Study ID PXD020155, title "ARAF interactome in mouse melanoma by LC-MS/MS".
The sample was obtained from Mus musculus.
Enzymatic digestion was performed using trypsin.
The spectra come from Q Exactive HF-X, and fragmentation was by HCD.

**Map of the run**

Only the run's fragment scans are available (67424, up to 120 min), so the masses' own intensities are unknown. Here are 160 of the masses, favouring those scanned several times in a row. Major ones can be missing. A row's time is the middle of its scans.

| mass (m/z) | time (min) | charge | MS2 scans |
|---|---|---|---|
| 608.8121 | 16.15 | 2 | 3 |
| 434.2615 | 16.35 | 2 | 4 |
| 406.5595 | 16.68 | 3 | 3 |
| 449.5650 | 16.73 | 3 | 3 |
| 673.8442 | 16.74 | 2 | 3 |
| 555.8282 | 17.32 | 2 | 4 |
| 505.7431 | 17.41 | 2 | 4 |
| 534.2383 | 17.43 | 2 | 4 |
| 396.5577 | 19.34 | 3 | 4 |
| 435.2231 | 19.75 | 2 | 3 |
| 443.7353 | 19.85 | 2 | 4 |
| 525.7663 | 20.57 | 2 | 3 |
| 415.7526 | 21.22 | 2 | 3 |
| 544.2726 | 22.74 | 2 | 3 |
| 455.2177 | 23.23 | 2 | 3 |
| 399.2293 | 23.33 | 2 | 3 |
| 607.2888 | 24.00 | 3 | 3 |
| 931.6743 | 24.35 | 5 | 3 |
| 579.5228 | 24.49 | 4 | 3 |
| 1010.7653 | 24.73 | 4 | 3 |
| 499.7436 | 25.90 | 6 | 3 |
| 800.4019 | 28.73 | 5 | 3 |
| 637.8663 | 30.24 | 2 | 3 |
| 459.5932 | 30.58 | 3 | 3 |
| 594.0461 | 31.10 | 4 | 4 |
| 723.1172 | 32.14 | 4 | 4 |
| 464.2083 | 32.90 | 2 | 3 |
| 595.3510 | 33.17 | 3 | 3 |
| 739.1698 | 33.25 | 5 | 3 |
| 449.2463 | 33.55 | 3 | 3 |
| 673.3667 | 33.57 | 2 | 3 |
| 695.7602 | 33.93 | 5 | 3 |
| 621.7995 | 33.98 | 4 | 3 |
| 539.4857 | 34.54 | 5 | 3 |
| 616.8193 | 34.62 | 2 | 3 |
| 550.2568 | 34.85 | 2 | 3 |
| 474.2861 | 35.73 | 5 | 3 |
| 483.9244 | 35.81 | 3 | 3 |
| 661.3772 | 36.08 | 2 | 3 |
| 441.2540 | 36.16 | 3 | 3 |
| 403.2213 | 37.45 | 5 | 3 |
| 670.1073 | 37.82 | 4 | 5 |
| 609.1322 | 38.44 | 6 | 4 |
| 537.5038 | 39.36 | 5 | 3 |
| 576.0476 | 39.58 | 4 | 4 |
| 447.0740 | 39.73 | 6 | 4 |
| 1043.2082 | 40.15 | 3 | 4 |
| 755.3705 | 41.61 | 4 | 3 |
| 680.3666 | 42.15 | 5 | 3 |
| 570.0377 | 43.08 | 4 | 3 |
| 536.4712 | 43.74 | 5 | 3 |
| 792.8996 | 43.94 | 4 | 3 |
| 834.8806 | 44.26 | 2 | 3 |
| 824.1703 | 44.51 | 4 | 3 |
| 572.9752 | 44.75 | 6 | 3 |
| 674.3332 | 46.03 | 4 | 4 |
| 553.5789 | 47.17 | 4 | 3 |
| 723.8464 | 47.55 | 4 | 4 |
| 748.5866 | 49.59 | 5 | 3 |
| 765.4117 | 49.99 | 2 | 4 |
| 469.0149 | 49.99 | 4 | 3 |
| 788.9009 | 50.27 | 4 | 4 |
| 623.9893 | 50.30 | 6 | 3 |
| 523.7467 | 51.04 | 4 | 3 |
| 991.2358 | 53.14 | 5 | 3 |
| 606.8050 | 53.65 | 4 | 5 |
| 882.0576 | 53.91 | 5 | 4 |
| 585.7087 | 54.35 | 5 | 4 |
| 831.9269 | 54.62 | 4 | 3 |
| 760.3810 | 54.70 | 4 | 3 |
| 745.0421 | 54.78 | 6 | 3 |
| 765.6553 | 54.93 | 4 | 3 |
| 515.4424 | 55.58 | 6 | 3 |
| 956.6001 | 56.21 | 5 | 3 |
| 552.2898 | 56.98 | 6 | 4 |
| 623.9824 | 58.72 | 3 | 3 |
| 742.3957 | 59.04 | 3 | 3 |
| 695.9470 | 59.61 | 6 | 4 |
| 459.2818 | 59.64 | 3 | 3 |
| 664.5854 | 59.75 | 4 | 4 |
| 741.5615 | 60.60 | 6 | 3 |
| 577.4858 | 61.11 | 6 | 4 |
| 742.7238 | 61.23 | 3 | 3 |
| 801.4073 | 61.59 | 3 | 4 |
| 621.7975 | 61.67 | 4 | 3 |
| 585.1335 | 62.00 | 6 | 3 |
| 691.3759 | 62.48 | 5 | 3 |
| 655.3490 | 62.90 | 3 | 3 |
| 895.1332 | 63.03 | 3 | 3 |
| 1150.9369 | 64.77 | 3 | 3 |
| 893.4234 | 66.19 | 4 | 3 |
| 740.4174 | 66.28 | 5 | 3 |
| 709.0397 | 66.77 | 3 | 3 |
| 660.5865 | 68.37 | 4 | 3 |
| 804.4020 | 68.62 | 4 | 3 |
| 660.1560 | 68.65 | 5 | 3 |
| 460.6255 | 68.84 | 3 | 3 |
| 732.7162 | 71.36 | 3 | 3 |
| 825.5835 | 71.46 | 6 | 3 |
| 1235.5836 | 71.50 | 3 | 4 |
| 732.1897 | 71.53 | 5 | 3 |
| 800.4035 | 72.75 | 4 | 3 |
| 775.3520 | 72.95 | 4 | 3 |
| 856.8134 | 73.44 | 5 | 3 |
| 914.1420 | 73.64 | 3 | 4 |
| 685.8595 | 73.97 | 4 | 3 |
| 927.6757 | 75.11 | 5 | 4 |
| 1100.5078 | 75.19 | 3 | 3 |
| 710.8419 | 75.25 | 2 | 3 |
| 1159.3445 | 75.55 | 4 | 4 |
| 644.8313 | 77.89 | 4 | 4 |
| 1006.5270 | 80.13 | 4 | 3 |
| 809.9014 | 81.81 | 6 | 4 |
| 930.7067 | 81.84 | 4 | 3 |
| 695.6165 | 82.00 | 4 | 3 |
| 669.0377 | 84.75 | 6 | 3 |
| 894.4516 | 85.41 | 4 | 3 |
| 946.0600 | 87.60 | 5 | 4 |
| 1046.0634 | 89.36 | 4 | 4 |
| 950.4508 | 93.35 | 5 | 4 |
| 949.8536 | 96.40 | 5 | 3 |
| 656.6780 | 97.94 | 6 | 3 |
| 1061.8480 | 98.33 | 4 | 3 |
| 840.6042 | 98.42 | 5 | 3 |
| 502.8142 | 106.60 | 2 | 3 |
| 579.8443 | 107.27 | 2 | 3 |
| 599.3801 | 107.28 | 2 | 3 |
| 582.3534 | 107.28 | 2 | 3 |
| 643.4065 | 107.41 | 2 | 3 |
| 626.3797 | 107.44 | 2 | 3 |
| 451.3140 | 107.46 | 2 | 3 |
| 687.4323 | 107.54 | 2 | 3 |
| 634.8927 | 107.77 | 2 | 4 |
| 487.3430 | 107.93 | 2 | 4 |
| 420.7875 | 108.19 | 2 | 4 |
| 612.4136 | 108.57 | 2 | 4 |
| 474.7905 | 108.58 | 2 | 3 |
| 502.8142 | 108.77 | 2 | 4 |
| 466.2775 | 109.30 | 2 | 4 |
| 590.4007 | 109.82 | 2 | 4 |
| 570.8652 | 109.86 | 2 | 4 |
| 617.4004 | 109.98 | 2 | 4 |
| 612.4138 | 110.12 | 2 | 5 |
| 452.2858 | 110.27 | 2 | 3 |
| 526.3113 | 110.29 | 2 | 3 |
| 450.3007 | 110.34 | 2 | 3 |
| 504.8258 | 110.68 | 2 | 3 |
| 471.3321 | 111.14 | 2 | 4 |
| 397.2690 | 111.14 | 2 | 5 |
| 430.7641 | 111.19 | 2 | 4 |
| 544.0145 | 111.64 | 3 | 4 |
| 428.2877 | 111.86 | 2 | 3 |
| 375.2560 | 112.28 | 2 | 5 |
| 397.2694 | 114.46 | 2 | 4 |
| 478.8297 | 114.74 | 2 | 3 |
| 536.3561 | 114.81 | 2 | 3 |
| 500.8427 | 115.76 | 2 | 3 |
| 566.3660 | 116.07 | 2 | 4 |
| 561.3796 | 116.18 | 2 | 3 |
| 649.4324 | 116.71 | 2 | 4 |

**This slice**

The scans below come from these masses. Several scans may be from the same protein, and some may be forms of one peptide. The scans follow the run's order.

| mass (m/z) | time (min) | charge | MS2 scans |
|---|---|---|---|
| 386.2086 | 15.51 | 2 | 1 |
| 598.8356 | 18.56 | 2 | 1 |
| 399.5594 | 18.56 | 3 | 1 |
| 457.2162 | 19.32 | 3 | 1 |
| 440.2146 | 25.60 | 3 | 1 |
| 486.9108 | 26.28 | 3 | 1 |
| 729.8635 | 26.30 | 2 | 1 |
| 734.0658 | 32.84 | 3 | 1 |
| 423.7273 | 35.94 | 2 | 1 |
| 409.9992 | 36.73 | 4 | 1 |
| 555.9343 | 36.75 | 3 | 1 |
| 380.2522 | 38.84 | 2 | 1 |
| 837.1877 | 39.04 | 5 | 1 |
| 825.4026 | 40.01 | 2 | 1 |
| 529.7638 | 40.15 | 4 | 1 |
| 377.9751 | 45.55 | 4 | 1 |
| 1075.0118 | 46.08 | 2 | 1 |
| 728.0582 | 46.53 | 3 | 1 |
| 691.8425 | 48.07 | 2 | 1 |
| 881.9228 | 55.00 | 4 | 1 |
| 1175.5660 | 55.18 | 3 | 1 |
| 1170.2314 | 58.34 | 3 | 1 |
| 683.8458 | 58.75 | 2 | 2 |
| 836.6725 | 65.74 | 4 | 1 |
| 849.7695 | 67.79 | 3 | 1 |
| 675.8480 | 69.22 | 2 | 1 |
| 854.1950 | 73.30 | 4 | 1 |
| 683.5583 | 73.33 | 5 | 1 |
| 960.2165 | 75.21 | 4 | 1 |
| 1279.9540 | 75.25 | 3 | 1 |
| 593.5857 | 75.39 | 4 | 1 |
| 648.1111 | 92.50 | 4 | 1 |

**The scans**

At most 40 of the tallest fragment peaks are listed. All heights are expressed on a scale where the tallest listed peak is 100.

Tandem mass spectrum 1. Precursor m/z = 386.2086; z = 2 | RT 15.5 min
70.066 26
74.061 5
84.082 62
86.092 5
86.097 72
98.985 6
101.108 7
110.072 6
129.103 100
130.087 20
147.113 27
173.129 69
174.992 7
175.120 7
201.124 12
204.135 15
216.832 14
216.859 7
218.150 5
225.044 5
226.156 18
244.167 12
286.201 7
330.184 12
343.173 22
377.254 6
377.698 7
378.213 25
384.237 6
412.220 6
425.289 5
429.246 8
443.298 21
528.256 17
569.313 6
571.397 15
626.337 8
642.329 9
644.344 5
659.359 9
Rank 1: RADQGPK
Confidence: good, 90%
Competing matches: none in contention
Ion assignments: {"129.103": "y1-18", "84.082": "immonium K-17", "147.113": "y1", "70.066": "immonium P", "343.173": "b3", "130.087": "y1-17", "226.156": "y2-18", "528.256": "b5", "244.167": "y2", "429.246": "y4", "101.108": "immonium K", "377.698": "precursor-17^2+", "412.220": "y4-17"}

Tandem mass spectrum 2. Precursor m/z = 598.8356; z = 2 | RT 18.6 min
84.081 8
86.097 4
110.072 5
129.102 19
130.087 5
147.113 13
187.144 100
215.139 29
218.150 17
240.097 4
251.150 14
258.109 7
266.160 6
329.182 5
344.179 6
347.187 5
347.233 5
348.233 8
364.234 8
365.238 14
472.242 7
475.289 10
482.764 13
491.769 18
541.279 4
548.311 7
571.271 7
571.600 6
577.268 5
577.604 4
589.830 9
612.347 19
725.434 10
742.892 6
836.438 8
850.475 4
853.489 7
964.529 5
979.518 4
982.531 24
Rank 1: TIEQIHKEAK
Confidence: firm, 99%
Competing matches: none in contention
Ion assignments: {"187.144": "a2", "215.139": "b2", "982.531": "y8", "612.347": "y5", "129.102": "y1-18", "491.769": "y8^2+", "218.150": "y2", "251.150": "internal-IH", "147.113": "y1", "482.764": "y8-18^2+", "475.289": "y4", "725.434": "y6", "589.830": "precursor-18^2+", "84.081": "immonium K-17", "853.489": "y7", "548.311": "y9^2+", "472.242": "b4", "258.109": "internal-EQ", "266.160": "internal-HK", "344.179": "b3", "130.087": "y1-17", "110.072": "immonium H", "329.182": "y3-18", "964.529": "y8-18", "979.518": "b8", "850.475": "b7", "240.097": "internal-EQ-18", "86.097": "immonium L/I"}

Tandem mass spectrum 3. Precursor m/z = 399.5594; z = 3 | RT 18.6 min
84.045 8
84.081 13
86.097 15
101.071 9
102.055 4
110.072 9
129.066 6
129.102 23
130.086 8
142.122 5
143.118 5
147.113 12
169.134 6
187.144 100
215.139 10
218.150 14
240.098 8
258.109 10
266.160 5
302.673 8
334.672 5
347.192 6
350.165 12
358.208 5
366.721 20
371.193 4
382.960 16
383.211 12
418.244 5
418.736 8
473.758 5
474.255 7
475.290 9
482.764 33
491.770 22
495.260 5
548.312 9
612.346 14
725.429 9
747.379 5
Same neutral mass as scan 2, in a different charge state and at about the same time. Shared peaks include scan 2's b2, y1, y2, y4, y5, y6, y8^2+ and y9^2+.
Rank 1: TIEQIHKEAK
Confidence: firm, 99%
Competing matches: none in contention
Ion assignments: {"187.144": "a2", "482.764": "y8-18^2+", "129.102": "y1-18", "491.770": "y8^2+", "86.097": "immonium L/I", "218.150": "y2", "612.346": "y5", "84.081": "immonium K-17", "147.113": "y1", "215.139": "b2", "258.109": "internal-EQ", "725.429": "y6", "475.290": "y4", "548.312": "y9^2+", "101.071": "immonium Q", "110.072": "immonium H", "418.736": "y7-17^2+", "84.045": "immonium E-18", "240.098": "internal-EQ-18", "130.086": "y1-17", "347.192": "y3", "266.160": "internal-HK", "418.244": "y7-18^2+", "371.193": "internal-IEQ", "102.055": "immonium E"}

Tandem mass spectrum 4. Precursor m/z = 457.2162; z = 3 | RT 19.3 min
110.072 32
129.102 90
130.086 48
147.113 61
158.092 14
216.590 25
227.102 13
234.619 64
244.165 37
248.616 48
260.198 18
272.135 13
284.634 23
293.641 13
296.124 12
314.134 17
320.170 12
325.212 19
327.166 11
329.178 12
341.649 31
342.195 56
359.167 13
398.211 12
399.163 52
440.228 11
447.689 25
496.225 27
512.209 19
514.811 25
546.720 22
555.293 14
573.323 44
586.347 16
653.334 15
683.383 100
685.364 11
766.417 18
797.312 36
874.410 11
Rank 1: RDSHADDPESIK
Confidence: firm, 99%
Competing matches: none in contention
Ion assignments: {"129.102": "y1-18", "147.113": "y1", "399.163": "b7^2+", "248.616": "b4^2+", "130.086": "y1-17", "573.323": "y5", "797.312": "b7", "110.072": "immonium H", "341.649": "b6^2+", "496.225": "b4", "447.689": "b8^2+", "546.720": "b10-18^2+", "512.209": "b9^2+", "260.198": "y2", "314.134": "internal-PES", "227.102": "internal-PE", "272.135": "b2", "359.167": "b3", "296.124": "internal-PES-18", "874.410": "y8"}

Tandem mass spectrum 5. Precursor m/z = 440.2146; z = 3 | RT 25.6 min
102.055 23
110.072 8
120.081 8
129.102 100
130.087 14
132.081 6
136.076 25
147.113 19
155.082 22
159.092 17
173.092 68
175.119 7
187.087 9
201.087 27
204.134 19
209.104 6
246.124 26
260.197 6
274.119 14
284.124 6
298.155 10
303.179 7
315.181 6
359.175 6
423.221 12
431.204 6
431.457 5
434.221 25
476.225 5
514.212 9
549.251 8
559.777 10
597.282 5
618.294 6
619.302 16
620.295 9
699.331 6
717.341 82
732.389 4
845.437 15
Rank 1: AESWKPADTEGK
Confidence: firm, 99%
Competing matches: none in contention
Ion assignments: {"129.102": "y1-18", "717.341": "y7", "173.092": "a2", "201.087": "b2", "246.124": "internal-SW-28", "434.221": "y4", "102.055": "immonium E", "204.134": "y2", "147.113": "y1", "159.092": "immonium W", "845.437": "y8", "274.119": "internal-SW", "130.087": "y1-17", "423.221": "y8^2+", "559.777": "y10^2+", "620.295": "y6", "514.212": "internal-PADTE", "549.251": "y5", "315.181": "internal-WK", "209.104": "y4-17^2+", "284.124": "internal-PAD", "359.175": "y7^2+", "699.331": "y7-18"}

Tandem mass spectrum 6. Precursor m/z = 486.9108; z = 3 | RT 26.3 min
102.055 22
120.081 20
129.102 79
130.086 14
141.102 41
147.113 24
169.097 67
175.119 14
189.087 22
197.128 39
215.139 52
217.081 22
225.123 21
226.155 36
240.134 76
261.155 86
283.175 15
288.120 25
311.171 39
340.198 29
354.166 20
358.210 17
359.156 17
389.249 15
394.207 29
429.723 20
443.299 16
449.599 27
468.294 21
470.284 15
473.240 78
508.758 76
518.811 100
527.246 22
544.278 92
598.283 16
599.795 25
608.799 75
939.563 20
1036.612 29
Rank 1: ELEAASAPEERTR
Confidence: firm, 99%
Competing matches: none in contention
Ion assignments: {"544.278": "y10^2+", "473.240": "y8^2+", "508.758": "y9^2+", "608.799": "y11^2+", "215.139": "a2", "394.207": "y6^2+", "599.795": "y11-18^2+", "102.055": "a1", "225.123": "b2-18", "429.723": "y7^2+", "354.166": "b3-18", "175.119": "y1"}
Likely interfering peptide: SEAAPAAPAAAPPAEKAPAKK/4 at m/z 486.77, with y1 147.113, b2 217.081, b3 288.120, b4 359.156, y4 443.299, b6 527.246, b7 598.283, y9 939.563, y10 1036.612

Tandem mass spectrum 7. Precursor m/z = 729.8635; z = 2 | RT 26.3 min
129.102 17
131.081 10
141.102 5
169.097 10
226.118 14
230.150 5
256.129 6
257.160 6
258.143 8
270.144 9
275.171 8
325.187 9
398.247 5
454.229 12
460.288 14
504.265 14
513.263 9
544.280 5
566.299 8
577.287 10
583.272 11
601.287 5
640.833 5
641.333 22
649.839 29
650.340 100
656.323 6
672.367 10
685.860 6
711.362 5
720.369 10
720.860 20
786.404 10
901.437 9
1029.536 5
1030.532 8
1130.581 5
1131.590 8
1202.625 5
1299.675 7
Rank 1: ELEAASAPEERTR
Confidence: tentative, 60%
Competing matches: none in contention
Ion assignments: {"720.860": "precursor-18^2+", "583.272": "b6-18", "544.280": "y10^2+", "601.287": "b6"}

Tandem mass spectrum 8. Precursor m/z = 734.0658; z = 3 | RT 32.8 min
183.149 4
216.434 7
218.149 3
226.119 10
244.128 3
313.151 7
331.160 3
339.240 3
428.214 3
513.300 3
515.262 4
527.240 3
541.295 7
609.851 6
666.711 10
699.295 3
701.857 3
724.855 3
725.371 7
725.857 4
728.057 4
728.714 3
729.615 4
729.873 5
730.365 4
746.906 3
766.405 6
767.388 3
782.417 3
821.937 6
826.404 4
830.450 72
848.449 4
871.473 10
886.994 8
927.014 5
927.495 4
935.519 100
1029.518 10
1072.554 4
Rank 1: SDKPIPAGTARPNTFLRGSSK
Confidence: tentative, 60%
Competing matches: none in contention
Ion assignments: {"935.519": "y18^2+", "830.450": "y16^2+", "666.711": "y19^3+", "226.119": "internal-PAG", "886.994": "y17^2+", "541.295": "b5", "313.151": "b3-18", "766.405": "b8", "821.937": "y16-17^2+", "927.014": "y18-17^2+", "728.057": "precursor-18^3+", "513.300": "a5", "331.160": "b3", "244.128": "internal-DK", "428.214": "b4", "339.240": "internal-KPI"}

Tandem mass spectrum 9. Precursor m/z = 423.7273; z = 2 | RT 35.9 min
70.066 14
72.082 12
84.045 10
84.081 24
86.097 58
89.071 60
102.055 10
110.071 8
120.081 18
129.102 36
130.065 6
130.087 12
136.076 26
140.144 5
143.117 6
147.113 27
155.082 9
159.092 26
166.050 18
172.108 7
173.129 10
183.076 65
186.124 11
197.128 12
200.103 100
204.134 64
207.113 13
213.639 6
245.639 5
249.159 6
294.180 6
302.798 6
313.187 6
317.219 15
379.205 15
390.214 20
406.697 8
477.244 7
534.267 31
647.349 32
Rank 1: AQLGSWGK
Confidence: firm, 99%
Competing matches: none in contention
Ion assignments: {"200.103": "b2", "183.076": "b2-17", "204.134": "y2", "86.097": "immonium L/I", "129.102": "y1-18", "647.349": "y6", "534.267": "y5", "147.113": "y1", "159.092": "immonium W", "84.081": "immonium K-17", "390.214": "y3", "379.205": "y7-18^2+", "130.087": "y1-17", "186.124": "y2-18", "84.045": "immonium Q-17", "172.108": "a2", "477.244": "y4", "313.187": "b3"}

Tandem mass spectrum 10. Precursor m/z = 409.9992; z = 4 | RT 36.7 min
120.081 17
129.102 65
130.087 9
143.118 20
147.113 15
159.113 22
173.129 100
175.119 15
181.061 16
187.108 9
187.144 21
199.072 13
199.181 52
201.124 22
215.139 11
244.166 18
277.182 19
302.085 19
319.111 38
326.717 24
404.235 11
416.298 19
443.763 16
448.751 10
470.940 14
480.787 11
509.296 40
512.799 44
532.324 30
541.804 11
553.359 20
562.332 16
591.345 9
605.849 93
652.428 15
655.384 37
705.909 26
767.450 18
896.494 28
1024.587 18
Rank 1: IITVSVKEDVHLRK
Confidence: firm, 99%
Competing matches: none in contention
Ion assignments: {"173.129": "internal-TV-28", "605.849": "y10^2+", "129.102": "y1-18", "199.181": "a2", "512.799": "y8^2+", "655.384": "y11^2+", "896.494": "y7", "705.909": "y12^2+", "326.717": "y5^2+", "201.124": "internal-TV", "159.113": "internal-VS-28", "187.144": "internal-IT-28", "553.359": "y4", "416.298": "y3", "277.182": "y4^2+", "1024.587": "y8", "767.450": "y6", "562.332": "y9^2+", "147.113": "y1", "652.428": "y5", "470.940": "y12^3+", "215.139": "internal-IT", "404.235": "y10^3+", "448.751": "y7^2+", "130.087": "y1-17", "187.108": "internal-VS"}

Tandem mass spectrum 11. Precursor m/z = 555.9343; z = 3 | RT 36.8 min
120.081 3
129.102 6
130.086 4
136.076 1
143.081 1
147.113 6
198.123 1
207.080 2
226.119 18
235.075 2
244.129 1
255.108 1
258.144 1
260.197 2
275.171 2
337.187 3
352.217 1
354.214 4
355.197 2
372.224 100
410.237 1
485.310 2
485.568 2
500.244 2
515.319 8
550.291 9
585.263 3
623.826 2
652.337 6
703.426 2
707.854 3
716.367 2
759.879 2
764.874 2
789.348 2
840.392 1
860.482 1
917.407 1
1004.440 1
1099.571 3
Rank 1: M[Oxidation]SQGFPSERDPSALK
Confidence: firm, 99%
Competing matches: none in contention
Ion assignments: {"550.291": "y10^2+", "515.319": "y5", "129.102": "y1-18", "147.113": "y1", "652.337": "y12^2+", "130.086": "y1-17", "120.081": "immonium F", "1099.571": "y10", "707.854": "y13-17^2+", "585.263": "internal-PSERD", "207.080": "a2", "759.879": "y14^2+", "235.075": "b2", "260.197": "y2", "716.367": "y13^2+", "623.826": "y11^2+"}

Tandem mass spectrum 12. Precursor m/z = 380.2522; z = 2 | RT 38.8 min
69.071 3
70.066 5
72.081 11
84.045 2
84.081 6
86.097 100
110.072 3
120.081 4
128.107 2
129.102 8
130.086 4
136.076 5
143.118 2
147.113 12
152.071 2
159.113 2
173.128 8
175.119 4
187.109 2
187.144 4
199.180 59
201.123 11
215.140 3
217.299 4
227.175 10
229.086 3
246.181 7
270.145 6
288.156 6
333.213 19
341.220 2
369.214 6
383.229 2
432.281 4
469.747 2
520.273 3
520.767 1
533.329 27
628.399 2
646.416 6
Rank 1: IITVSVK
Confidence: firm, 99%
Competing matches: none in contention
Ion assignments: {"86.097": "immonium L/I", "199.180": "a2", "533.329": "y5", "333.213": "y3", "147.113": "y1", "201.123": "internal-TV", "72.081": "immonium V", "227.175": "b2", "173.128": "internal-TV-28", "129.102": "y1-18", "246.181": "y2", "84.081": "immonium K-17", "270.145": "internal-TVS-18", "288.156": "internal-TVS", "646.416": "y6", "187.144": "internal-IT-28", "130.086": "y1-17", "432.281": "y4", "215.140": "internal-IT", "187.109": "internal-VS", "159.113": "internal-VS-28", "628.399": "y6-18"}

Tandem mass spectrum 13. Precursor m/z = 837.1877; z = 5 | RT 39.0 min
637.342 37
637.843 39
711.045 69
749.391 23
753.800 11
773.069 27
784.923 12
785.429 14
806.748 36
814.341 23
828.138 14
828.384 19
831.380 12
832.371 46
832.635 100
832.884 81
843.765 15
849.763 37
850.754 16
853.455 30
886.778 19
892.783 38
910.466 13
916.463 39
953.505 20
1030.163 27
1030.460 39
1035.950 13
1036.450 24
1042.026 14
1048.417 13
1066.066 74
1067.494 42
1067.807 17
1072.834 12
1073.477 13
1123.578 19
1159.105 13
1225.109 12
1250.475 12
Rank 1: EMQDKAESESDGQAEETADPQSLHSGRSPAPVQTATTAPK
Confidence: good, 90%
Competing matches: none in contention
Ion assignments: {"1066.066": "y21^2+", "711.045": "y21^3+", "916.463": "y27^3+", "892.783": "y26^3+", "849.763": "y25^3+", "806.748": "y24^3+", "853.455": "y17^2+", "773.069": "y23^3+", "814.341": "b7-18", "749.391": "y22^3+", "953.505": "y19^2+", "1123.578": "y22^2+", "785.429": "y16^2+ M+1", "1159.105": "y23^2+", "1048.417": "b9", "784.923": "y16^2+", "1250.475": "b11", "753.800": "b14^2+"}

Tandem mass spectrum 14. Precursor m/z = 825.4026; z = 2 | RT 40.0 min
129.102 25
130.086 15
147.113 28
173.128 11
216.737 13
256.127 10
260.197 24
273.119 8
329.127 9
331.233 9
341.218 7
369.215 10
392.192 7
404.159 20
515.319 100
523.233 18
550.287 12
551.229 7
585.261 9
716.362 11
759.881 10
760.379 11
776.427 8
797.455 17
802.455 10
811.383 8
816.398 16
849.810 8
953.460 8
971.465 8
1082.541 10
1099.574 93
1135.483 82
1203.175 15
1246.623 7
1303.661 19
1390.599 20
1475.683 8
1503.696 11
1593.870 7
Compared with scan 11, this peptide measures about 15.99 Da lighter. Shared peaks include that scan's y1, y2, y5, y10, y10^2+, y13^2+ and y14^2+.
Rank 1: MSQGFPSERDPSALK
Confidence: firm, 99%
Competing matches: none in contention
Ion assignments: {"515.319": "y5", "1099.574": "y10", "1135.483": "b10", "147.113": "y1", "129.102": "y1-18", "260.197": "y2", "404.159": "b4", "1390.599": "b13", "1303.661": "y12", "523.233": "a5", "816.398": "precursor-18^2+", "130.086": "y1-17", "550.287": "y10^2+", "1503.696": "b14", "760.379": "y14^2+ M+1", "716.362": "y13^2+", "256.127": "internal-PSA", "369.215": "internal-PSAL", "1082.541": "y10-17", "759.881": "y14^2+", "331.233": "y3", "585.261": "internal-PSERD", "329.127": "b3-18", "273.119": "internal-SQG", "551.229": "b5"}

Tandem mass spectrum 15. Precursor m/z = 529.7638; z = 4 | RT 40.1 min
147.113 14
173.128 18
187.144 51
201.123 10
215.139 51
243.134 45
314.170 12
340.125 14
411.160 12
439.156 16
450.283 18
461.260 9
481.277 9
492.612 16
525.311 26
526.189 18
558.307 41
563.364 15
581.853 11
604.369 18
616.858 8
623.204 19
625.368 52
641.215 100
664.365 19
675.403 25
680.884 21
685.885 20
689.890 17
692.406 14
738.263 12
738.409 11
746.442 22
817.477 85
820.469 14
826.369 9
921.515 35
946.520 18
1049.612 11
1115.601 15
Rank 1: DSHADDPESIKTQELFRK
Confidence: firm, 99%
Competing matches: none in contention
Ion assignments: {"641.215": "b6", "625.368": "y10^2+", "921.515": "y7", "525.311": "y8^2+", "680.884": "y11-18^2+", "623.204": "b6-18", "450.283": "y3", "526.189": "b5", "173.128": "internal-SI-28", "689.890": "y11^2+", "492.612": "y12^3+", "439.156": "internal-HADD", "563.364": "y4", "147.113": "y1", "820.469": "y6", "340.125": "b3", "692.406": "y5", "738.263": "b7", "411.160": "b4", "1049.612": "y8", "581.853": "y9^2+", "738.409": "y12^2+", "201.123": "internal-SI", "461.260": "y7^2+", "616.858": "y10-17^2+"}
Likely interfering peptide: LEAAATALATK/2 at m/z 530.31, with b2 243.134, b3 314.170, y6 604.369, y7 675.403, y8 746.442, y9 817.477, y10 946.520

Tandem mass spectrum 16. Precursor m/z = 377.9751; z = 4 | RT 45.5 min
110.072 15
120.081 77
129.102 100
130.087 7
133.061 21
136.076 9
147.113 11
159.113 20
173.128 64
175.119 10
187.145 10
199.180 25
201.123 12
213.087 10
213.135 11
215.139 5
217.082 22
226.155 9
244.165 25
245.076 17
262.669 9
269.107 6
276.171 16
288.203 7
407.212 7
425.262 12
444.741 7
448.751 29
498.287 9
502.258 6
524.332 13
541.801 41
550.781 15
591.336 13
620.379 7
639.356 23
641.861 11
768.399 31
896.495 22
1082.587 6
Relative to scan 10, this peptide measures about 128.10 Da lighter. Shifted by that mass, divided by the ion's charge: scan 10's y3 to 288.203 (y2 here), y4 to 425.262 (y3 here), y4^2+ to 213.135 (y3^2+ here), y5 to 524.332 (y4 here), y5^2+ to 262.669 (y4^2+ here).
Rank 1: IITVSVKEDVHLR
Confidence: firm, 99%
Competing matches: none in contention
Ion assignments: {"541.801": "y9^2+", "768.399": "y6", "448.751": "y7^2+", "199.180": "a2", "639.356": "y5", "896.495": "y7", "110.072": "immonium H", "591.336": "y10^2+", "524.332": "y4", "425.262": "y3", "213.135": "y3^2+", "641.861": "y11^2+", "175.119": "y1", "262.669": "y4^2+", "498.287": "y8^2+", "288.203": "y2", "1082.587": "y9"}

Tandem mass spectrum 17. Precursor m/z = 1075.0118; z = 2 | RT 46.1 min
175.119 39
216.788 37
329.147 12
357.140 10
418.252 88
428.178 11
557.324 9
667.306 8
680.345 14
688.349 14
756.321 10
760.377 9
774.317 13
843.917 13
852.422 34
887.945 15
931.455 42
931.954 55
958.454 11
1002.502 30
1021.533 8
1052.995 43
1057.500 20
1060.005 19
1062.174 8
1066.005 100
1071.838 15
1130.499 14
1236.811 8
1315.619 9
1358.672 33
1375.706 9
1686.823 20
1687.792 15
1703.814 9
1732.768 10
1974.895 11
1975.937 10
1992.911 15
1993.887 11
Rank 1: ASESAPSGSPSATPLEFDSRR
Confidence: good, 90%
Competing matches: none in contention
Ion assignments: {"1066.005": "precursor-18^2+", "418.252": "y3", "931.954": "y18^2+ M+1", "931.455": "y18^2+", "175.119": "y1", "852.422": "y16^2+", "1358.672": "y12-17", "1002.502": "y8-17", "1686.823": "y16-17", "887.945": "y17^2+", "680.345": "y5", "688.349": "y12^2+", "1130.499": "b13", "843.917": "y16-17^2+", "774.317": "b9", "329.147": "internal-PSGS", "1974.895": "b20", "428.178": "b5-18", "756.321": "b9-18", "357.140": "b4-18", "1375.706": "y12", "760.377": "y14^2+", "1703.814": "y16"}

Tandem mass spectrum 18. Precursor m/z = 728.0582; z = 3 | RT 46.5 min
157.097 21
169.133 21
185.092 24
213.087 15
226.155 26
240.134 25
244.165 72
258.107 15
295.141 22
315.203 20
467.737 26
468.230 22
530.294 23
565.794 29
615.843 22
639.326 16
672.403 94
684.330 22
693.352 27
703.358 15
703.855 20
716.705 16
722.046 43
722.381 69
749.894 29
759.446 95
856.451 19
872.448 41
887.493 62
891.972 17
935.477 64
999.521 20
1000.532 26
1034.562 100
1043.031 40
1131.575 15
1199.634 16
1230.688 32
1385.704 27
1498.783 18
Rank 1: QEEKPKPDPVFQSPSTVLR
Confidence: good, 90%
Competing matches: none in contention
Ion assignments: {"1034.562": "y9", "759.446": "y7", "672.403": "y6", "722.381": "precursor-17^3+", "887.493": "y8", "722.046": "precursor-18^3+", "1230.688": "y11", "565.794": "b10-18^2+", "467.737": "b8-18^2+", "226.155": "internal-KP", "185.092": "internal-SP", "684.330": "internal-PDPVFQ", "468.230": "b8-17^2+", "615.843": "y11^2+", "157.097": "internal-SP-28", "703.855": "b12-17^2+", "639.326": "b11-18^2+", "258.107": "b2", "1131.575": "b10-17", "703.358": "b12-18^2+", "213.087": "internal-PD"}

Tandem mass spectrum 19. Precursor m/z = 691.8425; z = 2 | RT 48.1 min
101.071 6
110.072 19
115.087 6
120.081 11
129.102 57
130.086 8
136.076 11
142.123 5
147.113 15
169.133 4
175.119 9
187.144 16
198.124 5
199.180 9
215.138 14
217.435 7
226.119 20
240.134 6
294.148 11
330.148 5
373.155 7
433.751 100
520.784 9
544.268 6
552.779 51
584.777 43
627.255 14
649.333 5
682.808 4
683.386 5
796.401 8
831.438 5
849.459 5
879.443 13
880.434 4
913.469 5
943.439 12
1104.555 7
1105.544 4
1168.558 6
Rank 1: LTPQM[Oxidation]FNQLM[Oxidation]K
Confidence: firm, 99%
Competing matches: none in contention
Ion assignments: {"129.102": "y1-18", "552.779": "y9-64^2+", "584.777": "y9^2+", "187.144": "a2", "147.113": "y1", "215.138": "b2", "879.443": "y7-64", "943.439": "y7", "294.148": "y2", "120.081": "immonium F", "130.086": "y1-17", "796.401": "y6", "1104.555": "y9-64", "373.155": "internal-PQM[Oxidation]", "101.071": "immonium Q", "1168.558": "y9", "649.333": "y5"}

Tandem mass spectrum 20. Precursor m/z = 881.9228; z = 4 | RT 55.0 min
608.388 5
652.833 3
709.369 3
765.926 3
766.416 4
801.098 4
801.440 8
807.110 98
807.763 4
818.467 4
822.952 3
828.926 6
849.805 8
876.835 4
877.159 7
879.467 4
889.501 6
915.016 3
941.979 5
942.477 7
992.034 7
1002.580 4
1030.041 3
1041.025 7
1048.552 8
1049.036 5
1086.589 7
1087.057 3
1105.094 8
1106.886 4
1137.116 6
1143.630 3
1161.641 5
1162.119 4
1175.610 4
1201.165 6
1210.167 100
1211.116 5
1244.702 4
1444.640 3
Rank 1: not identified

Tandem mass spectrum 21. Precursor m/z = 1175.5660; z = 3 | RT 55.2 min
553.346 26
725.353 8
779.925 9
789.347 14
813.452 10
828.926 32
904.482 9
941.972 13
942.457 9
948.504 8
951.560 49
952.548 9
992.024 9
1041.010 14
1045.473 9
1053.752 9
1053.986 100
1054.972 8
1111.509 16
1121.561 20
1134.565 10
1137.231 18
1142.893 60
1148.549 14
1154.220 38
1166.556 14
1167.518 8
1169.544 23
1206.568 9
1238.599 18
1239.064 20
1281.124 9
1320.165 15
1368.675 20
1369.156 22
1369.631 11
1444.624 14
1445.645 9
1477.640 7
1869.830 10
Rank 1: KEQAGQM[Oxidation]PETAAGEPTPEPPRTSS[Phospho]PTSLPPLAR
Confidence: tentative, 50%
Competing matches: none in contention
Ion assignments: {"1142.893": "precursor-98^3+", "951.560": "y9", "1154.220": "precursor-64^3+", "828.926": "y15^2+", "553.346": "y5", "1169.544": "precursor-18^3+", "1368.675": "y26^2+", "1238.599": "b24-98^2+", "1320.165": "y25^2+", "789.347": "b7", "1041.010": "y19^2+", "1444.624": "b14", "941.972": "y17^2+", "779.925": "y15-98^2+", "992.024": "y19-98^2+", "725.353": "b7-64", "1477.640": "b28-18^2+"}

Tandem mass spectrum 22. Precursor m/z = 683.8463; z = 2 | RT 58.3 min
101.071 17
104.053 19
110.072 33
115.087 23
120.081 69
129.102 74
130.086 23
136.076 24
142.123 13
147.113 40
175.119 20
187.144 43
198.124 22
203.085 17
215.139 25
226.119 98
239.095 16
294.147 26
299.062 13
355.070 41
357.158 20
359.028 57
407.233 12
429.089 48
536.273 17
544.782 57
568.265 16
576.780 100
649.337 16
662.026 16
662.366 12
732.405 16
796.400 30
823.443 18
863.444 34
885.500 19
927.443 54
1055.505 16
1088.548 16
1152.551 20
Compared with scan 19, this peptide measures about 15.99 Da lighter. Recurring here: scan 19's b2, y1, y2, y5 and y6. Shifted by that mass, divided by the ion's charge: that scan's y7 to 927.443, y9 to 1152.551, y9^2+ to 576.780.
Rank 1: LTPQMFNQLM[Oxidation]K
Confidence: firm, 99%
Competing matches: none in contention
Ion assignments: {"576.780": "y9^2+", "226.119": "internal-PQ", "129.102": "y1-18", "120.081": "immonium F", "544.782": "y9-64^2+", "927.443": "y7", "187.144": "a2", "147.113": "y1", "863.444": "y7-64", "796.400": "y6", "294.147": "y2", "215.139": "b2", "130.086": "y1-17", "198.124": "internal-PQ-28", "1152.551": "y9", "357.158": "internal-PQM", "104.053": "immonium M", "101.071": "immonium Q", "649.337": "y5", "1088.548": "y9-64", "732.405": "y6-64", "568.265": "y9-17^2+", "1055.505": "y8", "407.233": "y3"}

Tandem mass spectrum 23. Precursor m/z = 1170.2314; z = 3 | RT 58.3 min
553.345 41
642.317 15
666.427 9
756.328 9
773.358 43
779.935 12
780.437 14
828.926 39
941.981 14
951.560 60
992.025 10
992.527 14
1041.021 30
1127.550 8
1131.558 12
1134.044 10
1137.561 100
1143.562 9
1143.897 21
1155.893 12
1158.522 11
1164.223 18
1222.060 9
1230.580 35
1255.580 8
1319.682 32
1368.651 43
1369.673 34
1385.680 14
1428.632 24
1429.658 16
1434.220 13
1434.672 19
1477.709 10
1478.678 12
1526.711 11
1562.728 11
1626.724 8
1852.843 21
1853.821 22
Rank 1: KEQAGQMPETAAGEPTPEPPRTSS[Phospho]PTSLPPLAR
Confidence: fair, 80%
Competing matches: none in contention
Ion assignments: {"1137.561": "precursor-98^3+", "951.560": "y9", "1368.651": "y26^2+", "773.358": "b7", "553.345": "y5", "828.926": "y15^2+", "1230.580": "b24-98^2+", "1319.682": "y26-98^2+", "1041.021": "y19^2+", "1428.632": "b14", "1852.843": "b18", "1164.223": "precursor-18^3+", "1429.658": "b28-98^2+", "642.317": "b6", "992.527": "y19-98^2+ M+1", "780.437": "y15-98^2+ M+1", "941.981": "y17^2+", "779.935": "y15-98^2+", "1478.678": "b28^2+", "1526.711": "y29^2+", "1477.709": "y29-98^2+", "1134.044": "y21^2+", "992.025": "y19-98^2+", "666.427": "y6", "1143.562": "b22-18^2+", "756.328": "b7-17", "1626.724": "b16"}

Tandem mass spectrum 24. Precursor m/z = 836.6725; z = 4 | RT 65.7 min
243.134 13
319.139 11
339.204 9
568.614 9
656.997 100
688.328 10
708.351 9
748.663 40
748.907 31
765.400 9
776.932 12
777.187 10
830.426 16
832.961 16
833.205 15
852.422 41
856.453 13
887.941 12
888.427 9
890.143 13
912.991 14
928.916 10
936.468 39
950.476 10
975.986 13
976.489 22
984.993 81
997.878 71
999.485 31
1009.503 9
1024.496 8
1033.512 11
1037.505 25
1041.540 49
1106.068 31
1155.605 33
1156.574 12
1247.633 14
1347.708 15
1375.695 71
Rank 1: SSASSLNRFSPLQPPAPSGSPSATPLEFDSRR
Confidence: good, 90%
Competing matches: none in contention
Ion assignments: {"656.997": "y19^3+", "984.993": "b20^2+", "1375.695": "b13", "852.422": "y16^2+", "936.468": "y18^2+", "1037.505": "b10", "976.489": "b20-17^2+", "1347.708": "a13", "1247.633": "b12", "243.134": "internal-LE", "975.986": "b20-18^2+", "887.941": "y17^2+", "1033.512": "b21^2+", "950.476": "b9", "1009.503": "a10", "339.204": "internal-PLQ", "568.614": "y16^3+"}

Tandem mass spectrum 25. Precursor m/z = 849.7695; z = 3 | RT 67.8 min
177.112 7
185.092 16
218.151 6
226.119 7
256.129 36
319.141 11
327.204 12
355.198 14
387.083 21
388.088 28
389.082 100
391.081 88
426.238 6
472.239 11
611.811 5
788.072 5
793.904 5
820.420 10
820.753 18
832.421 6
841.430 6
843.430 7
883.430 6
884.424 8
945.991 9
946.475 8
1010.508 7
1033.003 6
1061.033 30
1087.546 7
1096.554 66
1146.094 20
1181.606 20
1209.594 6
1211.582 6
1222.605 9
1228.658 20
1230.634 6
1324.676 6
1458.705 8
Rank 1: SPAVATEVQRVADEGESLRTCLSK at M+1
Confidence: good, 90%
Competing matches: none in contention
Ion assignments: {"1096.554": "y20^2+", "256.129": "b3", "1061.033": "y19^2+", "1146.094": "y21^2+", "1181.606": "y22^2+", "820.753": "y23^3+ M+1", "185.092": "b2", "355.198": "b4", "327.204": "a4", "820.420": "y23^3+", "945.991": "y17^2+", "1222.605": "y11", "1087.546": "y20-18^2+", "1010.508": "y18^2+", "843.430": "precursor-18^3+", "426.238": "b5", "1324.676": "b13", "832.421": "y15^2+", "611.811": "y11^2+", "788.072": "y22^3+"}

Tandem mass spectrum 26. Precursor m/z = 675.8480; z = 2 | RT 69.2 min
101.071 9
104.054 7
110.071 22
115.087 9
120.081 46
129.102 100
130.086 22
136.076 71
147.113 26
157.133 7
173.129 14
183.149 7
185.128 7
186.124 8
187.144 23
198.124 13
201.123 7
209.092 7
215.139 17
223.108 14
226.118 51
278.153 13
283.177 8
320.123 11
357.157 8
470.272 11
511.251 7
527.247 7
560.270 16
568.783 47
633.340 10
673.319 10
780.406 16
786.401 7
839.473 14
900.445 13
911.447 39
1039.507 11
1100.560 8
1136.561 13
Compared with scan 22, this peptide measures about 16.00 Da lighter. The peaks in common include scan 22's b2 and y1. Moved by the same mass: that scan's y2 to 278.153, y5 to 633.340, y6 to 780.406, y7 to 911.447, y8 to 1039.507.
Rank 1: LTPQMFNQLMK
Confidence: firm, 99%
Competing matches: none in contention
Ion assignments: {"129.102": "y1-18", "226.118": "internal-PQ", "568.783": "y9^2+", "120.081": "immonium F", "911.447": "y7", "147.113": "y1", "187.144": "a2", "130.086": "y1-17", "215.139": "b2", "560.270": "y9-17^2+", "780.406": "y6", "1136.561": "y9", "198.124": "internal-PQ-28", "278.153": "y2", "1039.507": "y8", "633.340": "y5", "101.071": "immonium Q", "357.157": "internal-PQM", "104.054": "immonium M"}
Likely interfering peptide: YSSLNLFDTYK/2 at m/z 675.83, with y5 673.319, y6 786.401, y7 900.445, y9 1100.560

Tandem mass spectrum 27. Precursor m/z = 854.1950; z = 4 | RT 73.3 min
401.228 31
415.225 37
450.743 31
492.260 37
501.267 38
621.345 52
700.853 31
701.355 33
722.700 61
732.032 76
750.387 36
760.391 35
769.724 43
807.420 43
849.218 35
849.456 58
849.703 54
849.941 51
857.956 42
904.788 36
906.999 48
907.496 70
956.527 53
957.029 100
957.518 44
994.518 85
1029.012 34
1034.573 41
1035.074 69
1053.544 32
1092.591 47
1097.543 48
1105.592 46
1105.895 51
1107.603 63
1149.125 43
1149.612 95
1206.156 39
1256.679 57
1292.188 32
Rank 1: VGVEFTLERSQITRDHMGHLLYQLVQSEK
Confidence: tentative, 60%
Competing matches: none in contention
Ion assignments: {"994.518": "y8", "732.032": "b19^3+", "1107.603": "y9", "849.941": "precursor-17^4+", "1097.543": "b19^2+", "769.724": "b20^3+", "807.420": "b21^3+", "1029.012": "b18^2+", "1053.544": "y26^3+"}

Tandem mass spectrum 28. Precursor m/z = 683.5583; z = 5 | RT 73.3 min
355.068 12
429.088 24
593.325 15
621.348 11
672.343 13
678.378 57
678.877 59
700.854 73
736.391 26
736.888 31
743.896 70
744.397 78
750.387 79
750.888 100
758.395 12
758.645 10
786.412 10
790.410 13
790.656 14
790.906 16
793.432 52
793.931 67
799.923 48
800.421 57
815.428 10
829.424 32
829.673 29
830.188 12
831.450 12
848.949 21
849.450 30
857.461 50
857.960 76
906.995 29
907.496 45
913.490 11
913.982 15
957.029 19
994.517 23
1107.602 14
Rank 1: VGVEFTLERSQITRDHMGHLLYQLVQSEK
Confidence: tentative, 60%
Competing matches: none in contention
Ion assignments: {"857.960": "b15-18^2+ M+1", "800.421": "b14-17^2+", "857.461": "b15-18^2+", "799.923": "b14-18^2+", "994.517": "y8", "1107.602": "y9", "831.450": "y7"}

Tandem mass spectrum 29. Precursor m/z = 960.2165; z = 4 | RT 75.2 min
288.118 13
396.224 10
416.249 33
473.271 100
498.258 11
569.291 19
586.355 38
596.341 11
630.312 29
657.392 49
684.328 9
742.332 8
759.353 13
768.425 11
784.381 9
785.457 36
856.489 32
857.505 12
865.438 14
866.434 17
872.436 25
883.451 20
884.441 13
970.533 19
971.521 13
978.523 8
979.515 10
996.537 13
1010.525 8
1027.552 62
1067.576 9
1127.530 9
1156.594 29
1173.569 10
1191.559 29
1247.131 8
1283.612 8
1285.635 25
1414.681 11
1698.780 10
Rank 1: EQTRTPDEVLEAEAEPKAEEELAVDSVLEPEQEK
Confidence: tentative, 60%
Competing matches: none in contention
Ion assignments: {"1191.559": "b21^2+", "630.312": "y5", "872.436": "y7", "759.353": "y6", "971.521": "y8", "1173.569": "y10", "1698.780": "b15", "1283.612": "b23^2+", "742.332": "y6-17"}

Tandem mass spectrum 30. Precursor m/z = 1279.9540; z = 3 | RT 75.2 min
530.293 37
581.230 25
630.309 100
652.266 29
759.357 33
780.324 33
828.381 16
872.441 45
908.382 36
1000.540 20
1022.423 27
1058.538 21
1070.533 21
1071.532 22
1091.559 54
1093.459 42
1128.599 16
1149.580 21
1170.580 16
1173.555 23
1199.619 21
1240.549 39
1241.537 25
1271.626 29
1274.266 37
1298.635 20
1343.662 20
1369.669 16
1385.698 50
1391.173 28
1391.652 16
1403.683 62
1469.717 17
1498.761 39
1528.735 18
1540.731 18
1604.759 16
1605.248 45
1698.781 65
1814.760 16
Rank 1: EQTRTPDEVLEAEAEPKAEEELAVDSVLEPEQEK
Confidence: good, 90%
Competing matches: none in contention
Ion assignments: {"630.309": "y5", "1698.781": "b15", "1605.248": "b29^2+ M+1", "872.441": "y7", "1274.266": "precursor-17^3+", "759.357": "y6", "1173.555": "y10", "1070.533": "y19^2+", "1058.538": "y9", "1298.635": "b11", "1343.662": "y12", "1604.759": "b29^2+", "1369.669": "b12", "828.381": "b7", "1170.580": "y21^2+"}

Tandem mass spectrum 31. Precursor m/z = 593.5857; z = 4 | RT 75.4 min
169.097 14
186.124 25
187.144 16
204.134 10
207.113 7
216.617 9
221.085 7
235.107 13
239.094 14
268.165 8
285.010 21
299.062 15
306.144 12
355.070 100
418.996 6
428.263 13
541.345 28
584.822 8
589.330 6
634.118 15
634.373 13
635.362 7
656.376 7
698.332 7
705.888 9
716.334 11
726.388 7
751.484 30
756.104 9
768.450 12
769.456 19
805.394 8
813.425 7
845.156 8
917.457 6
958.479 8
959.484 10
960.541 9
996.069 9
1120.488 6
Rank 1: GGGISM[Oxidation]RELIVEFSKPLLPVGR
Confidence: tentative, 60%
Competing matches: none in contention
Ion assignments: {"751.484": "y7", "541.345": "y5", "428.263": "y4", "589.330": "precursor-17^4+", "917.457": "b9"}

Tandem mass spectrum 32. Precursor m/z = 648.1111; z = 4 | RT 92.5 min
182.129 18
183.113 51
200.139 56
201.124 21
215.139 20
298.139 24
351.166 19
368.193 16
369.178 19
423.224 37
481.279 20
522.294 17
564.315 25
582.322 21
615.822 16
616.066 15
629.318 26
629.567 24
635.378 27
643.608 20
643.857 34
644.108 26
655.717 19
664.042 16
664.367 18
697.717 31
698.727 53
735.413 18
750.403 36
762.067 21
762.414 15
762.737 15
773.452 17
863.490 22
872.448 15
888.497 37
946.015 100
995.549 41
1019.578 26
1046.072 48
Rank 1: QVSALTVDTEERLKGVIDLVFEK
Confidence: firm, 99%
Competing matches: none in contention
Ion assignments: {"946.015": "y16^2+", "200.139": "a2", "183.113": "internal-TV-18", "1046.072": "y18^2+", "995.549": "y17^2+", "423.224": "y3", "888.497": "y15^2+", "750.403": "y6", "643.857": "precursor-17^4+", "697.717": "y18^3+", "635.378": "y5", "1019.578": "y9", "644.108": "precursor-17^4+ M+1", "298.139": "b3-17", "863.490": "y7", "201.124": "internal-TV", "582.322": "b6-18", "643.608": "precursor-18^4+", "215.139": "internal-LT", "481.279": "b5-18", "369.178": "b4-17", "735.413": "y19^3+", "773.452": "y13^2+", "522.294": "y4", "368.193": "b4-18"}

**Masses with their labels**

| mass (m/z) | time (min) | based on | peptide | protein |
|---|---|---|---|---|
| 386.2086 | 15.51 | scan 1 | RADQGPK | Eif4g3 (or a close relative) |
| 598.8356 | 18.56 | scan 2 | TIEQIHKEAK | Eif4g3 |
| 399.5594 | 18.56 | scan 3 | TIEQIHKEAK | Eif4g3 |
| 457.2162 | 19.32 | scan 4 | RDSHADDPESIK | Eif4g3 |
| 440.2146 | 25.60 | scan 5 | AESWKPADTEGK | Eif4g3 |
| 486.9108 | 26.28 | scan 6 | ELEAASAPEERTR | Eif4g3 |
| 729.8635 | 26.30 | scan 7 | ELEAASAPEERTR (uncertain) | Eif4g3, if the peptide is right |
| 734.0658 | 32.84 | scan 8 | SDKPIPAGTARPNTFLRGSSK (uncertain) | Eif4g3, if the peptide is right |
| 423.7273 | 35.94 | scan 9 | AQLGSWGK | Eif4g3 |
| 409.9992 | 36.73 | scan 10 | IITVSVKEDVHLRK | Eif4g3 |
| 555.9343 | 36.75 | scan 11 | M[Oxidation]SQGFPSERDPSALK | Eif4g3 |
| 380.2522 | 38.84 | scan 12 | IITVSVK | Eif4g3 |
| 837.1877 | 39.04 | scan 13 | EMQDKAESESDGQAEETADPQSLHSGRSPAPVQTATTAPK | Eif4g3 |
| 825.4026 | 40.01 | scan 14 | MSQGFPSERDPSALK | Eif4g3 |
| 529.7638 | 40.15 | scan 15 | DSHADDPESIKTQELFRK | Eif4g3 |
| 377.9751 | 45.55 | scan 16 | IITVSVKEDVHLR | Eif4g3 |
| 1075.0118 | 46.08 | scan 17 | ASESAPSGSPSATPLEFDSRR | a variant or close relative of Eif4g3 |
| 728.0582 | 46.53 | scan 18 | QEEKPKPDPVFQSPSTVLR | Eif4g3 |
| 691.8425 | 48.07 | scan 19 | LTPQM[Oxidation]FNQLM[Oxidation]K | Eif4g3 |
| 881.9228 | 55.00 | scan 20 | not assigned | - |
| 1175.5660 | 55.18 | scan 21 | KEQAGQM[Oxidation]PETAAGEPTPEPPRTSS[Phospho]PTSLPPLAR (uncertain) | Eif4g3, if the peptide is right |
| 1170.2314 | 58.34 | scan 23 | KEQAGQMPETAAGEPTPEPPRTSS[Phospho]PTSLPPLAR (uncertain) | Eif4g3, if the peptide is right |
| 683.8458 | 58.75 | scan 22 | LTPQMFNQLM[Oxidation]K | Eif4g3 |
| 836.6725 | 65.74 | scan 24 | SSASSLNRFSPLQPPAPSGSPSATPLEFDSRR | Eif4g3 |
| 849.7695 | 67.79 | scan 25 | SPAVATEVQRVADEGESLRTCLSK at M+1 | Eif4g3 |
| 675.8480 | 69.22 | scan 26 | LTPQMFNQLMK | Eif4g3 |
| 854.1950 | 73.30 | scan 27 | VGVEFTLERSQITRDHMGHLLYQLVQSEK (uncertain) | Eif4g3, if the peptide is right |
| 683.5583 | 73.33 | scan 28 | VGVEFTLERSQITRDHMGHLLYQLVQSEK (uncertain) | Eif4g3, if the peptide is right |
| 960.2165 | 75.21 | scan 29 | EQTRTPDEVLEAEAEPKAEEELAVDSVLEPEQEK (uncertain) | Eif4g3, if the peptide is right |
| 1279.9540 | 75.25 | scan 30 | EQTRTPDEVLEAEAEPKAEEELAVDSVLEPEQEK | Eif4g3 |
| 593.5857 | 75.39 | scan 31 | GGGISM[Oxidation]RELIVEFSKPLLPVGR (uncertain) | a variant or close relative of Eif4g3, if the peptide is right |
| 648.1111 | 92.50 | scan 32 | QVSALTVDTEERLKGVIDLVFEK | Eif4g3 |

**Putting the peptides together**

- Scans 1, 2, 3, 4, 5, 6, 9, 10, 11, 12, 13, 14, 15, 16, 17, 18, 19, 22, 24, 25, 26, 30 and 32: 19 peptides of Eukaryotic translation initiation factor 4 gamma 3 (Eif4g3, Q80XI3) or of its close relatives. Scans 7, 8, 21, 23, 27, 28, 29 and 31 may belong here too.